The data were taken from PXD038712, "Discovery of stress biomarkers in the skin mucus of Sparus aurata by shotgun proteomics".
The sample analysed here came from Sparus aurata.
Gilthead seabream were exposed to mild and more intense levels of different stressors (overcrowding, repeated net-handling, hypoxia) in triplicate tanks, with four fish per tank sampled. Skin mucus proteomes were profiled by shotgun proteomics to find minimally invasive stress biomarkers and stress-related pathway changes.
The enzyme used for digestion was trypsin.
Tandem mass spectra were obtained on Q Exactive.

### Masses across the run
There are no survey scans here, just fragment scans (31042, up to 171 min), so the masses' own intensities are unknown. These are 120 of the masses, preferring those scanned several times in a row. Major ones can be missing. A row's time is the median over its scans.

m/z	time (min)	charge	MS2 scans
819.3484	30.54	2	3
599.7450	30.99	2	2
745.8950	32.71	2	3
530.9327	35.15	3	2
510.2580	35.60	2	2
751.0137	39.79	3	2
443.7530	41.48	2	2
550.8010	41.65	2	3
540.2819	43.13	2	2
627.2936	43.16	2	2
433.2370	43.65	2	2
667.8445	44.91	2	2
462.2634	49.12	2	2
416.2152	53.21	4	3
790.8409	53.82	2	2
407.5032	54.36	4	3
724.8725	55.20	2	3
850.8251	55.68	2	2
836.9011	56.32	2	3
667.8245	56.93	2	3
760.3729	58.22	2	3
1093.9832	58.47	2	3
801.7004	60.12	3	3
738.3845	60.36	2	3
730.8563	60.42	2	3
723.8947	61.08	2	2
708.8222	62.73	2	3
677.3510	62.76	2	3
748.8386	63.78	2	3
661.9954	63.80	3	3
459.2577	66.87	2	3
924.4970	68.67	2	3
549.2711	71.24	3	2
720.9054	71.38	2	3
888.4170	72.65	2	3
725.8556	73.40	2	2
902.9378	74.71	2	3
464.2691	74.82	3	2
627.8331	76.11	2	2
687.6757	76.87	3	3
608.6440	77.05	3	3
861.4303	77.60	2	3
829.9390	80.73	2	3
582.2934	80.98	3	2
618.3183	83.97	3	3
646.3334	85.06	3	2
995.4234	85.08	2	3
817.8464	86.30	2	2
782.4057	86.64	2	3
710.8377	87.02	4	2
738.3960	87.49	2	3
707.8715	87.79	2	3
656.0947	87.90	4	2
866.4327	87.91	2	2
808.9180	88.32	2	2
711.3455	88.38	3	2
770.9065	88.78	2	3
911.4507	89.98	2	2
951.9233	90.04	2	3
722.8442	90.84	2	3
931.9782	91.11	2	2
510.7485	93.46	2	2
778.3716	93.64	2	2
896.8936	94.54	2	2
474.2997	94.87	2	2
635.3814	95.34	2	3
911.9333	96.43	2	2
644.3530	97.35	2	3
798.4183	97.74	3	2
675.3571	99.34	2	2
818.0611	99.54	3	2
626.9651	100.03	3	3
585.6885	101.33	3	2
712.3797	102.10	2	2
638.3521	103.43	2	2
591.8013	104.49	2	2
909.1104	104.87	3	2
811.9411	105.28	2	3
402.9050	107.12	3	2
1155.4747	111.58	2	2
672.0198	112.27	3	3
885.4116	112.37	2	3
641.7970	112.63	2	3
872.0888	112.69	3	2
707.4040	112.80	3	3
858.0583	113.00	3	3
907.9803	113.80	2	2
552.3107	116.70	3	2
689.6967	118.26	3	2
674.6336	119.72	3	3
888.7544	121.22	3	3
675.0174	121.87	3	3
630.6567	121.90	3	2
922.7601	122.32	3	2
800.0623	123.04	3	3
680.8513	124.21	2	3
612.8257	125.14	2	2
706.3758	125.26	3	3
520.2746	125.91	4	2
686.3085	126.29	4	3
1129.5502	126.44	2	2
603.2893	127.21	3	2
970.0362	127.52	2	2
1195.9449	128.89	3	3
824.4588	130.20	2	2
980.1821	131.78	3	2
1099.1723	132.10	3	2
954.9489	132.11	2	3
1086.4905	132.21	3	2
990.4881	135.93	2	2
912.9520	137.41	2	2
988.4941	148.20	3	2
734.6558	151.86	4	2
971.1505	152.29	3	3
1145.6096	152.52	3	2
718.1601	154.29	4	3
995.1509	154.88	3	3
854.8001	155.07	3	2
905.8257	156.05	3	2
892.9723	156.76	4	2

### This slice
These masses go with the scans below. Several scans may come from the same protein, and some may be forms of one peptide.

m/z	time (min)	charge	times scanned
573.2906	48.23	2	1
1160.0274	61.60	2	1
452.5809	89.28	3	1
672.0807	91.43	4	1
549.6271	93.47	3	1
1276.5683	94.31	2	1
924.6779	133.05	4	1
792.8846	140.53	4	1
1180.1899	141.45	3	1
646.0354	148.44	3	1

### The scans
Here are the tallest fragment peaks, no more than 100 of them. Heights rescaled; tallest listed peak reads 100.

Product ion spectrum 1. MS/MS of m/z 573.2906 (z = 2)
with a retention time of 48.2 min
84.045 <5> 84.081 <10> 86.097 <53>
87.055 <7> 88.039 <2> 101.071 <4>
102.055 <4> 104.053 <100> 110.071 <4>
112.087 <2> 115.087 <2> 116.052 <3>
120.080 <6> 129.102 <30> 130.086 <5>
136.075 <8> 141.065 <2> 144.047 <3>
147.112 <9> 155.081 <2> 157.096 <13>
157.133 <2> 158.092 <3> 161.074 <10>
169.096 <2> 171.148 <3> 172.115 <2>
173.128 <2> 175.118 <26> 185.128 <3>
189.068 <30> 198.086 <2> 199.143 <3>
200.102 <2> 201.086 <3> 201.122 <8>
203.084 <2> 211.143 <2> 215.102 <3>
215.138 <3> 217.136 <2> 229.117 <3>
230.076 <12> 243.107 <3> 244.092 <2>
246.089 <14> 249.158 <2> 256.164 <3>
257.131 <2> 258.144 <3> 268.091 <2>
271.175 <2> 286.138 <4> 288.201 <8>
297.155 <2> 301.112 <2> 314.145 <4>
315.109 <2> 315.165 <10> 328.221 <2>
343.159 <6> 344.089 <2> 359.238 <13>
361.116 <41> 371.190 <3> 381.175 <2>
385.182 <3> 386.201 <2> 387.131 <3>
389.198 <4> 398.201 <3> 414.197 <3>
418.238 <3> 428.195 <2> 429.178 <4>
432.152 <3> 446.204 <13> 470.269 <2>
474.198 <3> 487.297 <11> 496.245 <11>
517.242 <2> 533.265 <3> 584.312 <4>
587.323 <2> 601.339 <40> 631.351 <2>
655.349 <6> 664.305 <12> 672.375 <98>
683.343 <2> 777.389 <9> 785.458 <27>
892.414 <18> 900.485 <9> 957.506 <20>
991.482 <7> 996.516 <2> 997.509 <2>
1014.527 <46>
Peak labels:
| m/z | ion |
|---|---|
| 175.118 | y1 +R |
| 288.201 | y2 +L |
| 359.238 | y3 +A |
| 487.297 | y4 +Q |
| 601.339 | y5 +N |
| 672.375 | y6 +A |
| 785.458 | y7 +I |
| 900.485 | y8 +D |
| 957.506 | y9 +G |
| 1014.527 | y10 +G |
| 189.068 | b2 +MG |
| 246.089 | b3 +G |
| 361.116 | b4 +D |
| 474.198 | b5 +I |
| 158.092 | y1-NH3 |
| 271.175 | y2-NH3 |
| 470.269 | y4-NH3 |
| 584.312 | y5-NH3 |
| 655.349 | y6-NH3 |
| 996.516 | y10-H2O |
| 997.509 | y10-NH3 |
| 161.074 | a2 |
| 446.204 | a5 |
| 157.133 | int. IA-CO |
| 185.128 | int. IA |
| 200.102 | int. QA |
| 201.122 | int. DI-CO |
| 229.117 | int. DI |
| 230.076 | int. GGD |
| 243.107 | int. NQ |
| 286.138 | int. GDI |
| 314.145 | int. ANQ |
| 343.159 | int. GGDI |
| 385.182 | int. ANQA |
| 414.197 | int. DIAN |
| 84.045 | Q-NH3 immonium |
| 86.097 | L/I immonium |
| 87.055 | N immonium |
| 88.039 | D immonium |
| 101.071 | Q immonium |
| 104.053 | M immonium |
| 112.087 | R-NH3 immonium |
Ranked matches:
1. MGGDIANQALR | 0.99
Protein: Proliferation-associated 2G4, a (PA2G4, A0A671WCM6)

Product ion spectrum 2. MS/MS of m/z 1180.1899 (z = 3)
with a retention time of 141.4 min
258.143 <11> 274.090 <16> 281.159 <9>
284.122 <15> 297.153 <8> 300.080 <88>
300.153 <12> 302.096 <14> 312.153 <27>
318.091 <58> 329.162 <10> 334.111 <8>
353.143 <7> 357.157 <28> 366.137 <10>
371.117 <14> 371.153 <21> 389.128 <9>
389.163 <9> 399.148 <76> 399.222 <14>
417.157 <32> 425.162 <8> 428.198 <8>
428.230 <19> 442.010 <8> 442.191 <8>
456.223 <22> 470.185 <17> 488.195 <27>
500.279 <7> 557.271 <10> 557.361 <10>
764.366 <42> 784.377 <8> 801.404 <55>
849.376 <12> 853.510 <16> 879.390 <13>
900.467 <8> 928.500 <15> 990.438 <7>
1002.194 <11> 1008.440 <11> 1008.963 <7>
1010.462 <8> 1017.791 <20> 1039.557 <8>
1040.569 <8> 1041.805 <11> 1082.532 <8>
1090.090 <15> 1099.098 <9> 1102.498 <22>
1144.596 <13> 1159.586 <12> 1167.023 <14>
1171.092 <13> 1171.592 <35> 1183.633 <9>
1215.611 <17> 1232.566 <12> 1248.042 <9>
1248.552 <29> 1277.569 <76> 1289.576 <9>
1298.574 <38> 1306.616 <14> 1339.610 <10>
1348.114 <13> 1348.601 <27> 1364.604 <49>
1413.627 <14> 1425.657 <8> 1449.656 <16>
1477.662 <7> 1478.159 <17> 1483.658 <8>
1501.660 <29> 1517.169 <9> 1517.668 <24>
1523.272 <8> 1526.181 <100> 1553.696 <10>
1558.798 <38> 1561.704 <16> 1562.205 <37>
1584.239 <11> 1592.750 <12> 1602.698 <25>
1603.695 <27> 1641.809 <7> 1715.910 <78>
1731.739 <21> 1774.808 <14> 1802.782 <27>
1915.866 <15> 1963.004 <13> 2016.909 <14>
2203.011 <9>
Peak labels:
| m/z | ion |
|---|---|
| 764.366 | y6 |
| 879.390 | y7 +D |
| 1008.440 | y8 +E |
| 1277.569 | y11 +PTA |
| 1364.604 | y12 +S |
| 1501.660 | y13 +H |
| 1602.698 | y14 +T |
| 1731.739 | y15 +E |
| 1802.782 | y16 +A |
| 1915.866 | y17 +L |
| 2016.909 | y18 +T |
| 1008.963 | y18++ |
| 2203.011 | y19 +W |
| 1248.042 | y21++ +YE |
| 1298.574 | y22++ +T |
| 1348.114 | y23++ +V |
| 1413.627 | y24++ +M |
| 1477.662 | y26++ +GA |
| 1526.181 | y27++ +P |
| 1561.704 | y28++ +A |
| 318.091 | b3 +DDS |
| 417.157 | b4 +V |
| 488.195 | b5 +A |
| 1483.658 | y13-H2O |
| 1289.576 | y22-H2O++ |
| 1339.610 | y23-NH3++ |
| 1517.169 | y27-H2O++ |
| 1517.668 | y27-NH3++ |
| 300.080 | b3-H2O |
| 399.148 | b4-H2O |
| 470.185 | b5-H2O |
| 389.163 | a4 |
| 258.143 | int. SVA |
| 297.153 | int. APGA |
| 357.157 | int. PGAM |
| 456.223 | int. PGAMV |
| 557.271 | int. PGAMVT |
| 1478.159 | y26++ M+1 |
| 1562.205 | y28++ M+1 |
| 1603.695 | y14 M+1 |
Ranked matches:
1. DDSVAPGAMVTYEWTLAETHSPTAEDTNC[Carbamidomethyl]LTR | 0.90
Protein: Hephaestin (CP, A0A671YT73)

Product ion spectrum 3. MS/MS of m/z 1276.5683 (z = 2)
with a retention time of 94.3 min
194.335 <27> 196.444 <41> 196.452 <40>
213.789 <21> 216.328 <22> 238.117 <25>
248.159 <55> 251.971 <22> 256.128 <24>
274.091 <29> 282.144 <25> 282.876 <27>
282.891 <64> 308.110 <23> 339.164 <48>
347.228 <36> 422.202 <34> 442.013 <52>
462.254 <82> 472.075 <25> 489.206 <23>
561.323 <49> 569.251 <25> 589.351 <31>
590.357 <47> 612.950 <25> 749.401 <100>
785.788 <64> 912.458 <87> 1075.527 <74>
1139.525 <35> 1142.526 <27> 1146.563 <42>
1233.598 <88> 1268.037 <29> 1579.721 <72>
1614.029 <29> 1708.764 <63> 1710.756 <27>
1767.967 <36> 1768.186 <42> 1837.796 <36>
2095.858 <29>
Peak labels:
| m/z | ion |
|---|---|
| 248.159 | y2 +TK |
| 347.228 | y3 +V |
| 462.254 | y4 +D |
| 561.323 | y5 +V |
| 749.401 | y7 +ST |
| 912.458 | y8 +Y |
| 1075.527 | y9 +Y |
| 1146.563 | y10 +A |
| 1233.598 | y11 +S |
| 1579.721 | y14 +C[Carbamidomethyl]SV |
| 1708.764 | y15 +E |
| 1837.796 | y16 +E |
| 256.128 | b3 +TGP |
| 238.117 | b3-H2O |
| 339.164 | b4-H2O |
| 569.251 | b6-H2O |
Ranked matches:
1. TGPTTEQEEC[Carbamidomethyl]SVSAYYSTVDVTK | 0.99
Protein: Hephaestin (CP, A0A671YT73)

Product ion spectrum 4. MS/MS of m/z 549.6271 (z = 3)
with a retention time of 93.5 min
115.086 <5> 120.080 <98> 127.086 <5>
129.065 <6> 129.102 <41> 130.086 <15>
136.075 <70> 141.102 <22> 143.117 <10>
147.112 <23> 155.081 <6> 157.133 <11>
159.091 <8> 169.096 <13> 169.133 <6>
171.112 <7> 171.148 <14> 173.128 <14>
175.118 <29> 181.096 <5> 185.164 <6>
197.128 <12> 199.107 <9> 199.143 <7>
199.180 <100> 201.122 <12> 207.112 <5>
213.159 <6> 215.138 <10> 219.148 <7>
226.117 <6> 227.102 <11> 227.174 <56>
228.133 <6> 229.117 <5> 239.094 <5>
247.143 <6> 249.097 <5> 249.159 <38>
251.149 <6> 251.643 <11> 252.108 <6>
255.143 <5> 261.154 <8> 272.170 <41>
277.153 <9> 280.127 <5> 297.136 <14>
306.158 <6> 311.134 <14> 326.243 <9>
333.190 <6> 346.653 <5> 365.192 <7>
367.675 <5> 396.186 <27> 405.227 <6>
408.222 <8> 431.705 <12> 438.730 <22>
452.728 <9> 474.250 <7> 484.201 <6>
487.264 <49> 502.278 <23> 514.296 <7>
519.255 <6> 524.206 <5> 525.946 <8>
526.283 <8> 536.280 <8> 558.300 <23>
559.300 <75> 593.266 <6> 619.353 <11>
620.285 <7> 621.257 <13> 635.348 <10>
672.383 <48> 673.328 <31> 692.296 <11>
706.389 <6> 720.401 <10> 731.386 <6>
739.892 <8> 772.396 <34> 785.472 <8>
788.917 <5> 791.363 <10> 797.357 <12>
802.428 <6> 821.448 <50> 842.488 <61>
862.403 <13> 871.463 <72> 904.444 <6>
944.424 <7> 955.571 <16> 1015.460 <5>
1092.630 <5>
Peak labels:
| m/z | ion |
|---|---|
| 175.118 | y1 +R |
| 306.158 | y2 +M |
| 405.227 | y3 +V |
| 502.278 | y4 +P |
| 251.643 | y4++ |
| 559.300 | y5 +G |
| 672.383 | y6 +L |
| 785.472 | y7 +I |
| 842.488 | y8 +G |
| 955.571 | y9 +L |
| 1092.630 | y10 +H |
| 739.892 | y13++ +EEQ |
| 525.946 | y14+++ +P |
| 169.096 | b2 +AP |
| 692.296 | b6 |
| 346.653 | b6++ |
| 862.403 | b8 +LG |
| 431.705 | b8++ |
| 280.127 | b3-H2O |
| 536.280 | b10-NH3++ |
| 141.102 | a2 |
| 484.201 | int. PEEQ |
| 524.206 | int. EEQH |
| 621.257 | int. PEEQH |
| 526.283 | y14+++ M+1 |
Ranked matches:
1. APEEQHLGILGPVMR | 0.99
Protein: Hephaestin (CP, A0A671YT73)

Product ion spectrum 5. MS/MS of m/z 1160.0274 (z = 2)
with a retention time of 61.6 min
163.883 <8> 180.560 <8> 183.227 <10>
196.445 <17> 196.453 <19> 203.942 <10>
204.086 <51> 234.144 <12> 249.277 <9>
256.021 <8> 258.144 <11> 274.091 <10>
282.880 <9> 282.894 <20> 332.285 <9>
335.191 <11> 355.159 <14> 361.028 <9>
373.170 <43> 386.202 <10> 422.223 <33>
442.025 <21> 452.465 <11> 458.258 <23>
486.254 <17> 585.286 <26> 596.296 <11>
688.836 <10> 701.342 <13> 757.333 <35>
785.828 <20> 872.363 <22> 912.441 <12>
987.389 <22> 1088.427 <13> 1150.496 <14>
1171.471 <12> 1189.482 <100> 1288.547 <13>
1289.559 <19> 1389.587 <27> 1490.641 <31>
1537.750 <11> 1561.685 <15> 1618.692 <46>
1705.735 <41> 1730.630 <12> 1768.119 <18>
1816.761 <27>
Peak labels:
| m/z | ion |
|---|---|
| 234.144 | y2 +SK |
| 335.191 | y3 +T |
| 422.223 | y4 +S |
| 585.286 | y5 +Y |
| 757.333 | y7 +GD |
| 872.363 | y8 +D |
| 987.389 | y9 +D |
| 1088.427 | y10 +T |
| 1189.482 | y11 +T |
| 1288.547 | y12 +V |
| 1389.587 | y13 +T |
| 1490.641 | y14 +T |
| 1561.685 | y15 +A |
| 1618.692 | y16 +G |
| 1705.735 | y17 +S |
| 373.170 | b4 |
| 486.254 | b5 +I |
| 701.342 | b7 +QS |
| 1171.471 | y11-H2O |
| 1816.761 | y18-NH3 |
| 355.159 | b4-H2O |
| 596.296 | b6-H2O |
| 912.441 | b10-H2O |
| 458.258 | a5 |
| 258.144 | int. SGI |
| 386.202 | int. SGIQ |
| 1289.559 | y12 M+1 |
Ranked matches:
1. LDSGIQSGATTVTTDDGDYSTSK | 0.99
Protein: Junction plakoglobin a (JUP, A0A671TTF4)

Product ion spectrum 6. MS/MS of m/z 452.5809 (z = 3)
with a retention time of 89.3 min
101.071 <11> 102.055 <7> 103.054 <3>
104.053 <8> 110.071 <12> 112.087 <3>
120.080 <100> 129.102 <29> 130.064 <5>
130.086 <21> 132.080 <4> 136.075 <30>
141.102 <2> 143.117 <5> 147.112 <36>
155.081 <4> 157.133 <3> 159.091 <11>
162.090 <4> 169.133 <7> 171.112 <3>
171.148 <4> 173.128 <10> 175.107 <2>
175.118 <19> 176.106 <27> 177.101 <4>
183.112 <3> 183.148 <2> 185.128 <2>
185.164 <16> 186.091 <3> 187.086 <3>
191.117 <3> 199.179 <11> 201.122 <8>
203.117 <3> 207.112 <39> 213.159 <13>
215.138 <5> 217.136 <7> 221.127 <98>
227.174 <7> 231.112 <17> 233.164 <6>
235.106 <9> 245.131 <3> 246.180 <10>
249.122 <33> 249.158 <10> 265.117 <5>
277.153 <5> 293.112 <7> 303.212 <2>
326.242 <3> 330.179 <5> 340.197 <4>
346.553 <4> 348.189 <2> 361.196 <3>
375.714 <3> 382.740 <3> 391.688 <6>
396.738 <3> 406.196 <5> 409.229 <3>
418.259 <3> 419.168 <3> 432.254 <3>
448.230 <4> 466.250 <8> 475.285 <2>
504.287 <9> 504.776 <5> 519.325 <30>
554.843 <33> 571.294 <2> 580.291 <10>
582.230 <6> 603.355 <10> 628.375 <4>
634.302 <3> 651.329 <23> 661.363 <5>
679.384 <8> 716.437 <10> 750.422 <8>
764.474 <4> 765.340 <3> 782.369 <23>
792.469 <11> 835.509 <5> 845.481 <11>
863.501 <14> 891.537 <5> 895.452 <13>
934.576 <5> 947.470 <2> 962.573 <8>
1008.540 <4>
Peak labels:
| m/z | ion |
|---|---|
| 175.118 | y1 +R |
| 409.229 | y3 +PH |
| 466.250 | y4 +G |
| 580.291 | y5 +N |
| 651.329 | y6 +A |
| 782.369 | y7 +M |
| 391.688 | y7++ |
| 895.452 | y8 +L |
| 448.230 | y8++ |
| 1008.540 | y9 +L |
| 504.776 | y9++ |
| 249.122 | b2 +FT |
| 348.189 | b3 +V |
| 634.302 | y6-NH3 |
| 765.340 | y7-NH3 |
| 231.112 | b2-H2O |
| 330.179 | b3-H2O |
| 221.127 | a2 |
| 326.242 | int. VLL |
| 104.053 | M immonium |
| 110.071 | H immonium |
| 112.087 | R-NH3 immonium |
| 120.080 | F immonium |
Ranked matches:
1. FTVLLMANGPHR | 0.99
Protein: Proliferation-associated 2G4, a (PA2G4, A0A671WCM6)

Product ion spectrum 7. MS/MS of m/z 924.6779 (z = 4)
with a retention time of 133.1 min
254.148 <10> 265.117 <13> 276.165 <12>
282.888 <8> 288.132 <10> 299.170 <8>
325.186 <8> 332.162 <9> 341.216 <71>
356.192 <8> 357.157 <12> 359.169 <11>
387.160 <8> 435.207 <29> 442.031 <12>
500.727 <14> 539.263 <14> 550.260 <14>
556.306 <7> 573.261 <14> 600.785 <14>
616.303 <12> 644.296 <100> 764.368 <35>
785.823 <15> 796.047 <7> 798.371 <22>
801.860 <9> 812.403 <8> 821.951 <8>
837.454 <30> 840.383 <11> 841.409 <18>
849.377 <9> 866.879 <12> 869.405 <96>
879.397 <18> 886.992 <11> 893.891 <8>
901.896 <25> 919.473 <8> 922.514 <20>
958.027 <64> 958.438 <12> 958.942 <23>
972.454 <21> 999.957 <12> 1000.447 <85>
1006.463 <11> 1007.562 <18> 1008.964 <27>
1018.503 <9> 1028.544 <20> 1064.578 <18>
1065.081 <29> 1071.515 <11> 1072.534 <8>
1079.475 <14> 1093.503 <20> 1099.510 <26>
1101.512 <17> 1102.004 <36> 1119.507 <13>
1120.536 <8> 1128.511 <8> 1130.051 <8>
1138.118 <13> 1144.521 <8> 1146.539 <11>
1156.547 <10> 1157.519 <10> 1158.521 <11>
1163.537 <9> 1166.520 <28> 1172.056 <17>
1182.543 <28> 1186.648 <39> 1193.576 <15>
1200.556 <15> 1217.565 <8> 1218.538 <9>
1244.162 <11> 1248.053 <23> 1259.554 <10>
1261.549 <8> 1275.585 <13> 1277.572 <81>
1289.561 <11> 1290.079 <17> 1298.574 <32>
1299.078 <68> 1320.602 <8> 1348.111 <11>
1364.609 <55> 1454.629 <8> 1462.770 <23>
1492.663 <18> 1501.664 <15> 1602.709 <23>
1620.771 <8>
Peak labels:
| m/z | ion |
|---|---|
| 276.165 | y2 +TR |
| 332.162 | y5++ +NC[Carbamidomethyl]L |
| 764.368 | y6 +T |
| 879.397 | y7 +D |
| 1079.475 | y9 +AE |
| 1277.572 | y11 +PT |
| 1364.609 | y12 +S |
| 1501.664 | y13 +H |
| 1602.709 | y14 +T |
| 801.860 | y14++ |
| 901.896 | y16++ +AE |
| 958.438 | y17++ +L |
| 1008.964 | y18++ +T |
| 1102.004 | y19++ +W |
| 1166.520 | y20++ +E |
| 1248.053 | y21++ +Y |
| 1298.574 | y22++ +T |
| 1348.111 | y23++ +V |
| 387.160 | b3 +RDD |
| 573.261 | b5 +SV |
| 644.296 | b6 +A |
| 798.371 | b8 +PG |
| 869.405 | b9 +A |
| 435.207 | b9++ |
| 1000.447 | b10 +M |
| 500.727 | b10++ |
| 1099.510 | b11 +V |
| 550.260 | b11++ |
| 1200.556 | b12 +T |
| 600.785 | b12++ |
| 1492.663 | b14 +YE |
| 1259.554 | y11-H2O |
| 999.957 | y18-H2O++ |
| 1289.561 | y22-H2O++ |
| 1182.543 | b12-H2O |
| 1157.519 | b21-NH3++ |
| 359.169 | a3 |
| 616.303 | a6 |
| 841.409 | a9 |
| 972.454 | a10 |
| 1071.515 | a11 |
| 265.117 | int. TY |
| 288.132 | int. WT |
| 325.186 | int. VAPG |
| 357.157 | int. PGAM |
| 958.942 | y17++ M+1 |
| 1299.078 | y22++ M+1 |
Ranked matches:
1. RDDSVAPGAMVTYEWTLAETHSPTAEDTNC[Carbamidomethyl]LTR at M+1 | 0.99
Protein: Hephaestin (CP, A0A671YT73)

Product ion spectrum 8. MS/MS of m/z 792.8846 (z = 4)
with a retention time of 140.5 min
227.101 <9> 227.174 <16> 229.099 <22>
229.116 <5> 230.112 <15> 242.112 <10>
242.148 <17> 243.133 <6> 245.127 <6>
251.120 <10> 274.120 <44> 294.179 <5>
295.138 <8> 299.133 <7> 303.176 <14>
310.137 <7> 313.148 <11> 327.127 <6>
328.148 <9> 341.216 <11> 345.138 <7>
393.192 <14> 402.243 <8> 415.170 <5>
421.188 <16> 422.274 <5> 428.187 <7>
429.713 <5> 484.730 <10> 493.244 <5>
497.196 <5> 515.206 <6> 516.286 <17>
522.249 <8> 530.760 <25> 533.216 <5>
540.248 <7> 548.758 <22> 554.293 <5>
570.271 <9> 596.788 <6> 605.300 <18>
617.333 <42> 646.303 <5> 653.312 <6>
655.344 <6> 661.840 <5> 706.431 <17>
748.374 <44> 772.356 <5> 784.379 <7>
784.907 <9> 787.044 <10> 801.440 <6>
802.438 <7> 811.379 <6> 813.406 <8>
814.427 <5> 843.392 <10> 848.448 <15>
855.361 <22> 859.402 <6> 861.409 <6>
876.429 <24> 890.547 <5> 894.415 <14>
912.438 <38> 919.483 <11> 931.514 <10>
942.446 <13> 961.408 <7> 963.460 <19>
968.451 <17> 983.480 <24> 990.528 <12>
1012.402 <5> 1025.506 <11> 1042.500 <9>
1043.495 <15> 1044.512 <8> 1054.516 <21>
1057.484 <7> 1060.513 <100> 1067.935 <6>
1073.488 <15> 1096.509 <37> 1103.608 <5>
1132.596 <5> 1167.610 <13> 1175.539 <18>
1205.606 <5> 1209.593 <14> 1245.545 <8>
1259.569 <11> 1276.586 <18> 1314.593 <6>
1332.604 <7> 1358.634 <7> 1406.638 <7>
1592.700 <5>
Peak labels:
| m/z | ion |
|---|---|
| 303.176 | y2 +QR |
| 402.243 | y3 +V |
| 516.286 | y4 +N |
| 617.333 | y5 +T |
| 748.374 | y6 +M |
| 876.429 | y7 +Q |
| 963.460 | y8 +S |
| 1060.513 | y9 +P |
| 530.760 | y9++ |
| 1175.539 | y10 +D |
| 1276.586 | y11 +T |
| 274.120 | b3 +AAM |
| 421.188 | b4 +F |
| 861.409 | b8 |
| 859.402 | y7-NH3 |
| 429.713 | y7-H2O++ |
| 1042.500 | y9-H2O |
| 1043.495 | y9-NH3 |
| 522.249 | y9-NH3++ |
| 1259.569 | y11-NH3 |
| 1073.488 | b10-H2O |
| 1332.604 | b13-H2O |
| 393.192 | a4 |
| 295.138 | int. PSQ-H2O |
| 310.137 | int. PET-H2O |
| 313.148 | int. PSQ |
| 327.127 | int. QTD-H2O |
| 328.148 | int. PET |
| 345.138 | int. QTD |
| 570.271 | int. PETLE |
Ranked matches:
1. AAMFPETLETGTTILSTQTDPSQMTNVQR | 0.90
Protein: Junction plakoglobin a (JUP, A0A671TTF4)

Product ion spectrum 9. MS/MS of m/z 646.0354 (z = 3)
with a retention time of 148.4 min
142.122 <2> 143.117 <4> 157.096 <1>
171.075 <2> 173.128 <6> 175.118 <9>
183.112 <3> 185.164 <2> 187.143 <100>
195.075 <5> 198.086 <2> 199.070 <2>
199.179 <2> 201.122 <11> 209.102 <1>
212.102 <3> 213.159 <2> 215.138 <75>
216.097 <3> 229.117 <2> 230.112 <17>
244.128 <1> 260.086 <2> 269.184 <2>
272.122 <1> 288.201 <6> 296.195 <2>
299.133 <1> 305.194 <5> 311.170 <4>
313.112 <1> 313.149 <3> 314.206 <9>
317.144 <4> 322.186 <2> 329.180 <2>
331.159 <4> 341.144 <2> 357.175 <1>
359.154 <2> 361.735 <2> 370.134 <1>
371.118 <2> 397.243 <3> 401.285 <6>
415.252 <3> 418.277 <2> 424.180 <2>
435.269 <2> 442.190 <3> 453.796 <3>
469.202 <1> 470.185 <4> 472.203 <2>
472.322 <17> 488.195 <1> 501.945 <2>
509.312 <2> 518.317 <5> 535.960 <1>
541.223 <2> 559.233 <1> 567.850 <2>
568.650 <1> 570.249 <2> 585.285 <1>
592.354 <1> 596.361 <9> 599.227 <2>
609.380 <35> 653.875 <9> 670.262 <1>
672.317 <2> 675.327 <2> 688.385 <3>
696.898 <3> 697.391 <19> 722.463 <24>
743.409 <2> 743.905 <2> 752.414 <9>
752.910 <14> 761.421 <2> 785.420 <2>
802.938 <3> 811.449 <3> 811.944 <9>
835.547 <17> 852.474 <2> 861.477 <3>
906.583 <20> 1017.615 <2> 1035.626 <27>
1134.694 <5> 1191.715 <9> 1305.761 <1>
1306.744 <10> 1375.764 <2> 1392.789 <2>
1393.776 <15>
Peak labels:
| m/z | ion |
|---|---|
| 175.118 | y1 +R |
| 288.201 | y2 +L |
| 401.285 | y3 +I |
| 472.322 | y4 +A |
| 609.380 | y5 +H |
| 305.194 | y5++ |
| 722.463 | y6 +I |
| 361.735 | y6++ |
| 835.547 | y7 +L |
| 418.277 | y7++ |
| 906.583 | y8 +A |
| 453.796 | y8++ |
| 1035.626 | y9 +E |
| 518.317 | y9++ |
| 1134.694 | y10 +V |
| 567.850 | y10++ |
| 1191.715 | y11 +G |
| 596.361 | y11++ |
| 1306.744 | y12 +N[Deamidated] |
| 653.875 | y12++ |
| 1393.776 | y13 +S |
| 697.391 | y13++ |
| 761.421 | y14++ +Q |
| 811.944 | y15++ +T |
| 861.477 | y16++ +V |
| 215.138 | b2 +TL |
| 314.206 | b3 +V |
| 415.252 | b4 +T |
| 592.354 | y5-NH3 |
| 1017.615 | y9-H2O |
| 509.312 | y9-H2O++ |
| 1375.764 | y13-H2O |
| 688.385 | y13-H2O++ |
| 752.414 | y14-H2O++ |
| 752.910 | y14-NH3++ |
| 802.938 | y15-H2O++ |
| 852.474 | y16-H2O++ |
| 296.195 | b3-H2O |
| 397.243 | b4-H2O |
| 187.143 | a2 |
| 157.096 | int. GV |
| 173.128 | int. VT-CO |
| 183.112 | int. VT-H2O |
| 185.164 | int. LV-CO |
| 198.086 | int. QS-H2O |
| 201.122 | int. VT |
| 209.102 | int. HA |
| 212.102 | int. TQ-H2O |
| 213.159 | int. LV |
| 216.097 | int. QS |
| 229.117 | int. VE |
| 230.112 | int. TQ |
| 260.086 | int. SN[Deamidated]G |
| 272.122 | int. N[Deamidated]GV |
| 299.133 | int. TQS-H2O |
| 311.170 | int. VTQ-H2O |
| 317.144 | int. TQS |
| 322.186 | int. IHA |
| 329.180 | int. VTQ |
| 357.175 | int. GVEA |
| 359.154 | int. SN[Deamidated]GV |
| 435.269 | int. ALIH |
Ranked matches:
1. TLVTQSN[Deamidated]GVEALIHAILR | 0.99
Protein: Junction plakoglobin a (JUP, A0A671TTF4)

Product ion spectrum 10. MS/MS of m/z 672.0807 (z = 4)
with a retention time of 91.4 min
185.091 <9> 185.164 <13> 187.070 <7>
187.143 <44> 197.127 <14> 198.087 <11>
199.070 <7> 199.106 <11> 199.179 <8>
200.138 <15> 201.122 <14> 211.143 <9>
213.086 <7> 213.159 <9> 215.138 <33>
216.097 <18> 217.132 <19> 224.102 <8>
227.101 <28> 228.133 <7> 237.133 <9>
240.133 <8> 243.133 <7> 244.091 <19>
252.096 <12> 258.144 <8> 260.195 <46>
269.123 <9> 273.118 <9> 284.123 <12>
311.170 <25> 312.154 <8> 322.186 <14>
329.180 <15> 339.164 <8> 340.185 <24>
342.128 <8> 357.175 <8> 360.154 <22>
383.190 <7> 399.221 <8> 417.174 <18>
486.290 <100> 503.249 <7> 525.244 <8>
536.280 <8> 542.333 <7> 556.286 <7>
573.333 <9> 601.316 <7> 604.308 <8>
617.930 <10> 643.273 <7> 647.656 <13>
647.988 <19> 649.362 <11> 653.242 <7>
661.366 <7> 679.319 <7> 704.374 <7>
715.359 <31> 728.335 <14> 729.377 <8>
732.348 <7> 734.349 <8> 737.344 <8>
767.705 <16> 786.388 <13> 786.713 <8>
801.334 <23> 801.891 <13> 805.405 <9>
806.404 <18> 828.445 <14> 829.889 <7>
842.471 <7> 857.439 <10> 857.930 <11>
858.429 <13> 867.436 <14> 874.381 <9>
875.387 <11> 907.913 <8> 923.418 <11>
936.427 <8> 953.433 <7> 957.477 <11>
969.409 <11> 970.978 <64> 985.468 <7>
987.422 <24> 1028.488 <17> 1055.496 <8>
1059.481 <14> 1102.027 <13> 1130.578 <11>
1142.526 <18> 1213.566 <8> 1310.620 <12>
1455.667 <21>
Peak labels:
| m/z | ion |
|---|---|
| 260.195 | y2 +LK |
| 486.290 | y4 +PE |
| 601.316 | y5 +D |
| 729.377 | y6 +Q |
| 828.445 | y7 +V |
| 957.477 | y8 +E |
| 1310.620 | y11 +SEH |
| 857.930 | y14++ +LYK |
| 970.978 | y16++ +PE |
| 647.656 | y16+++ |
| 1028.488 | y17++ +D |
| 1102.027 | y18++ +F |
| 215.138 | b2 +IT |
| 329.180 | b3 +N |
| 1213.566 | b21++ |
| 197.127 | b2-H2O |
| 311.170 | b3-H2O |
| 312.154 | b3-NH3 |
| 953.433 | b9-H2O |
| 187.143 | a2 |
| 269.123 | int. NGP |
| 273.118 | int. TNG |
| 339.164 | int. EVQ-H2O |
| 340.185 | int. PEL |
| 342.128 | int. DPE |
| 357.175 | int. EVQ |
| 360.154 | int. PFD |
| 417.174 | int. GPFD |
| 503.249 | int. PELY |
| 647.988 | y16+++ M+1 |
| 858.429 | y14++ M+1 |
Ranked matches:
1. ITNGPFDPELYKSEHEVQDPELK | 0.99
Protein: Proliferation-associated 2G4, a (PA2G4, A0A671WCM6)

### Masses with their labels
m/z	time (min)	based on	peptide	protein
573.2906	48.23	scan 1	MGGDIANQALR	PA2G4
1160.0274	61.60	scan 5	LDSGIQSGATTVTTDDGDYSTSK	JUP
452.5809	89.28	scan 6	FTVLLMANGPHR	PA2G4
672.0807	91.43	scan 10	ITNGPFDPELYKSEHEVQDPELK	PA2G4
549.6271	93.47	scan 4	APEEQHLGILGPVMR	Hephaestin (A0A671YT73)
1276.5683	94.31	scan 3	TGPTTEQEEC[Carbamidomethyl]SVSAYYSTVDVTK	Hephaestin (A0A671YT73)
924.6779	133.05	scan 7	RDDSVAPGAMVTYEWTLAETHSPTAEDTNC[Carbamidomethyl]LTR at M+1	Hephaestin (A0A671YT73)
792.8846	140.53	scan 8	AAMFPETLETGTTILSTQTDPSQMTNVQR	JUP
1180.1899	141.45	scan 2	DDSVAPGAMVTYEWTLAETHSPTAEDTNC[Carbamidomethyl]LTR	Hephaestin (A0A671YT73)
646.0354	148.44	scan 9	TLVTQSN[Deamidated]GVEALIHAILR	JUP

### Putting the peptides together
- Scans 1, 6 and 10: 3 peptides of Proliferation-associated 2G4, a (PA2G4, A0A671WCM6). These scans cover residues 21-31 and 319-353 of its 391 residues.
- Scans 2, 3, 4 and 7: 4 peptides of Hephaestin (CP, A0A671YT73). These scans cover residues 149-181, 430-444 and 866-888 of its 1095 residues.
- Scans 5, 8 and 9: 3 peptides of Junction plakoglobin a (JUP, A0A671TTF4). These scans cover residues 25-47, 74-102 and 414-431 of its 724 residues.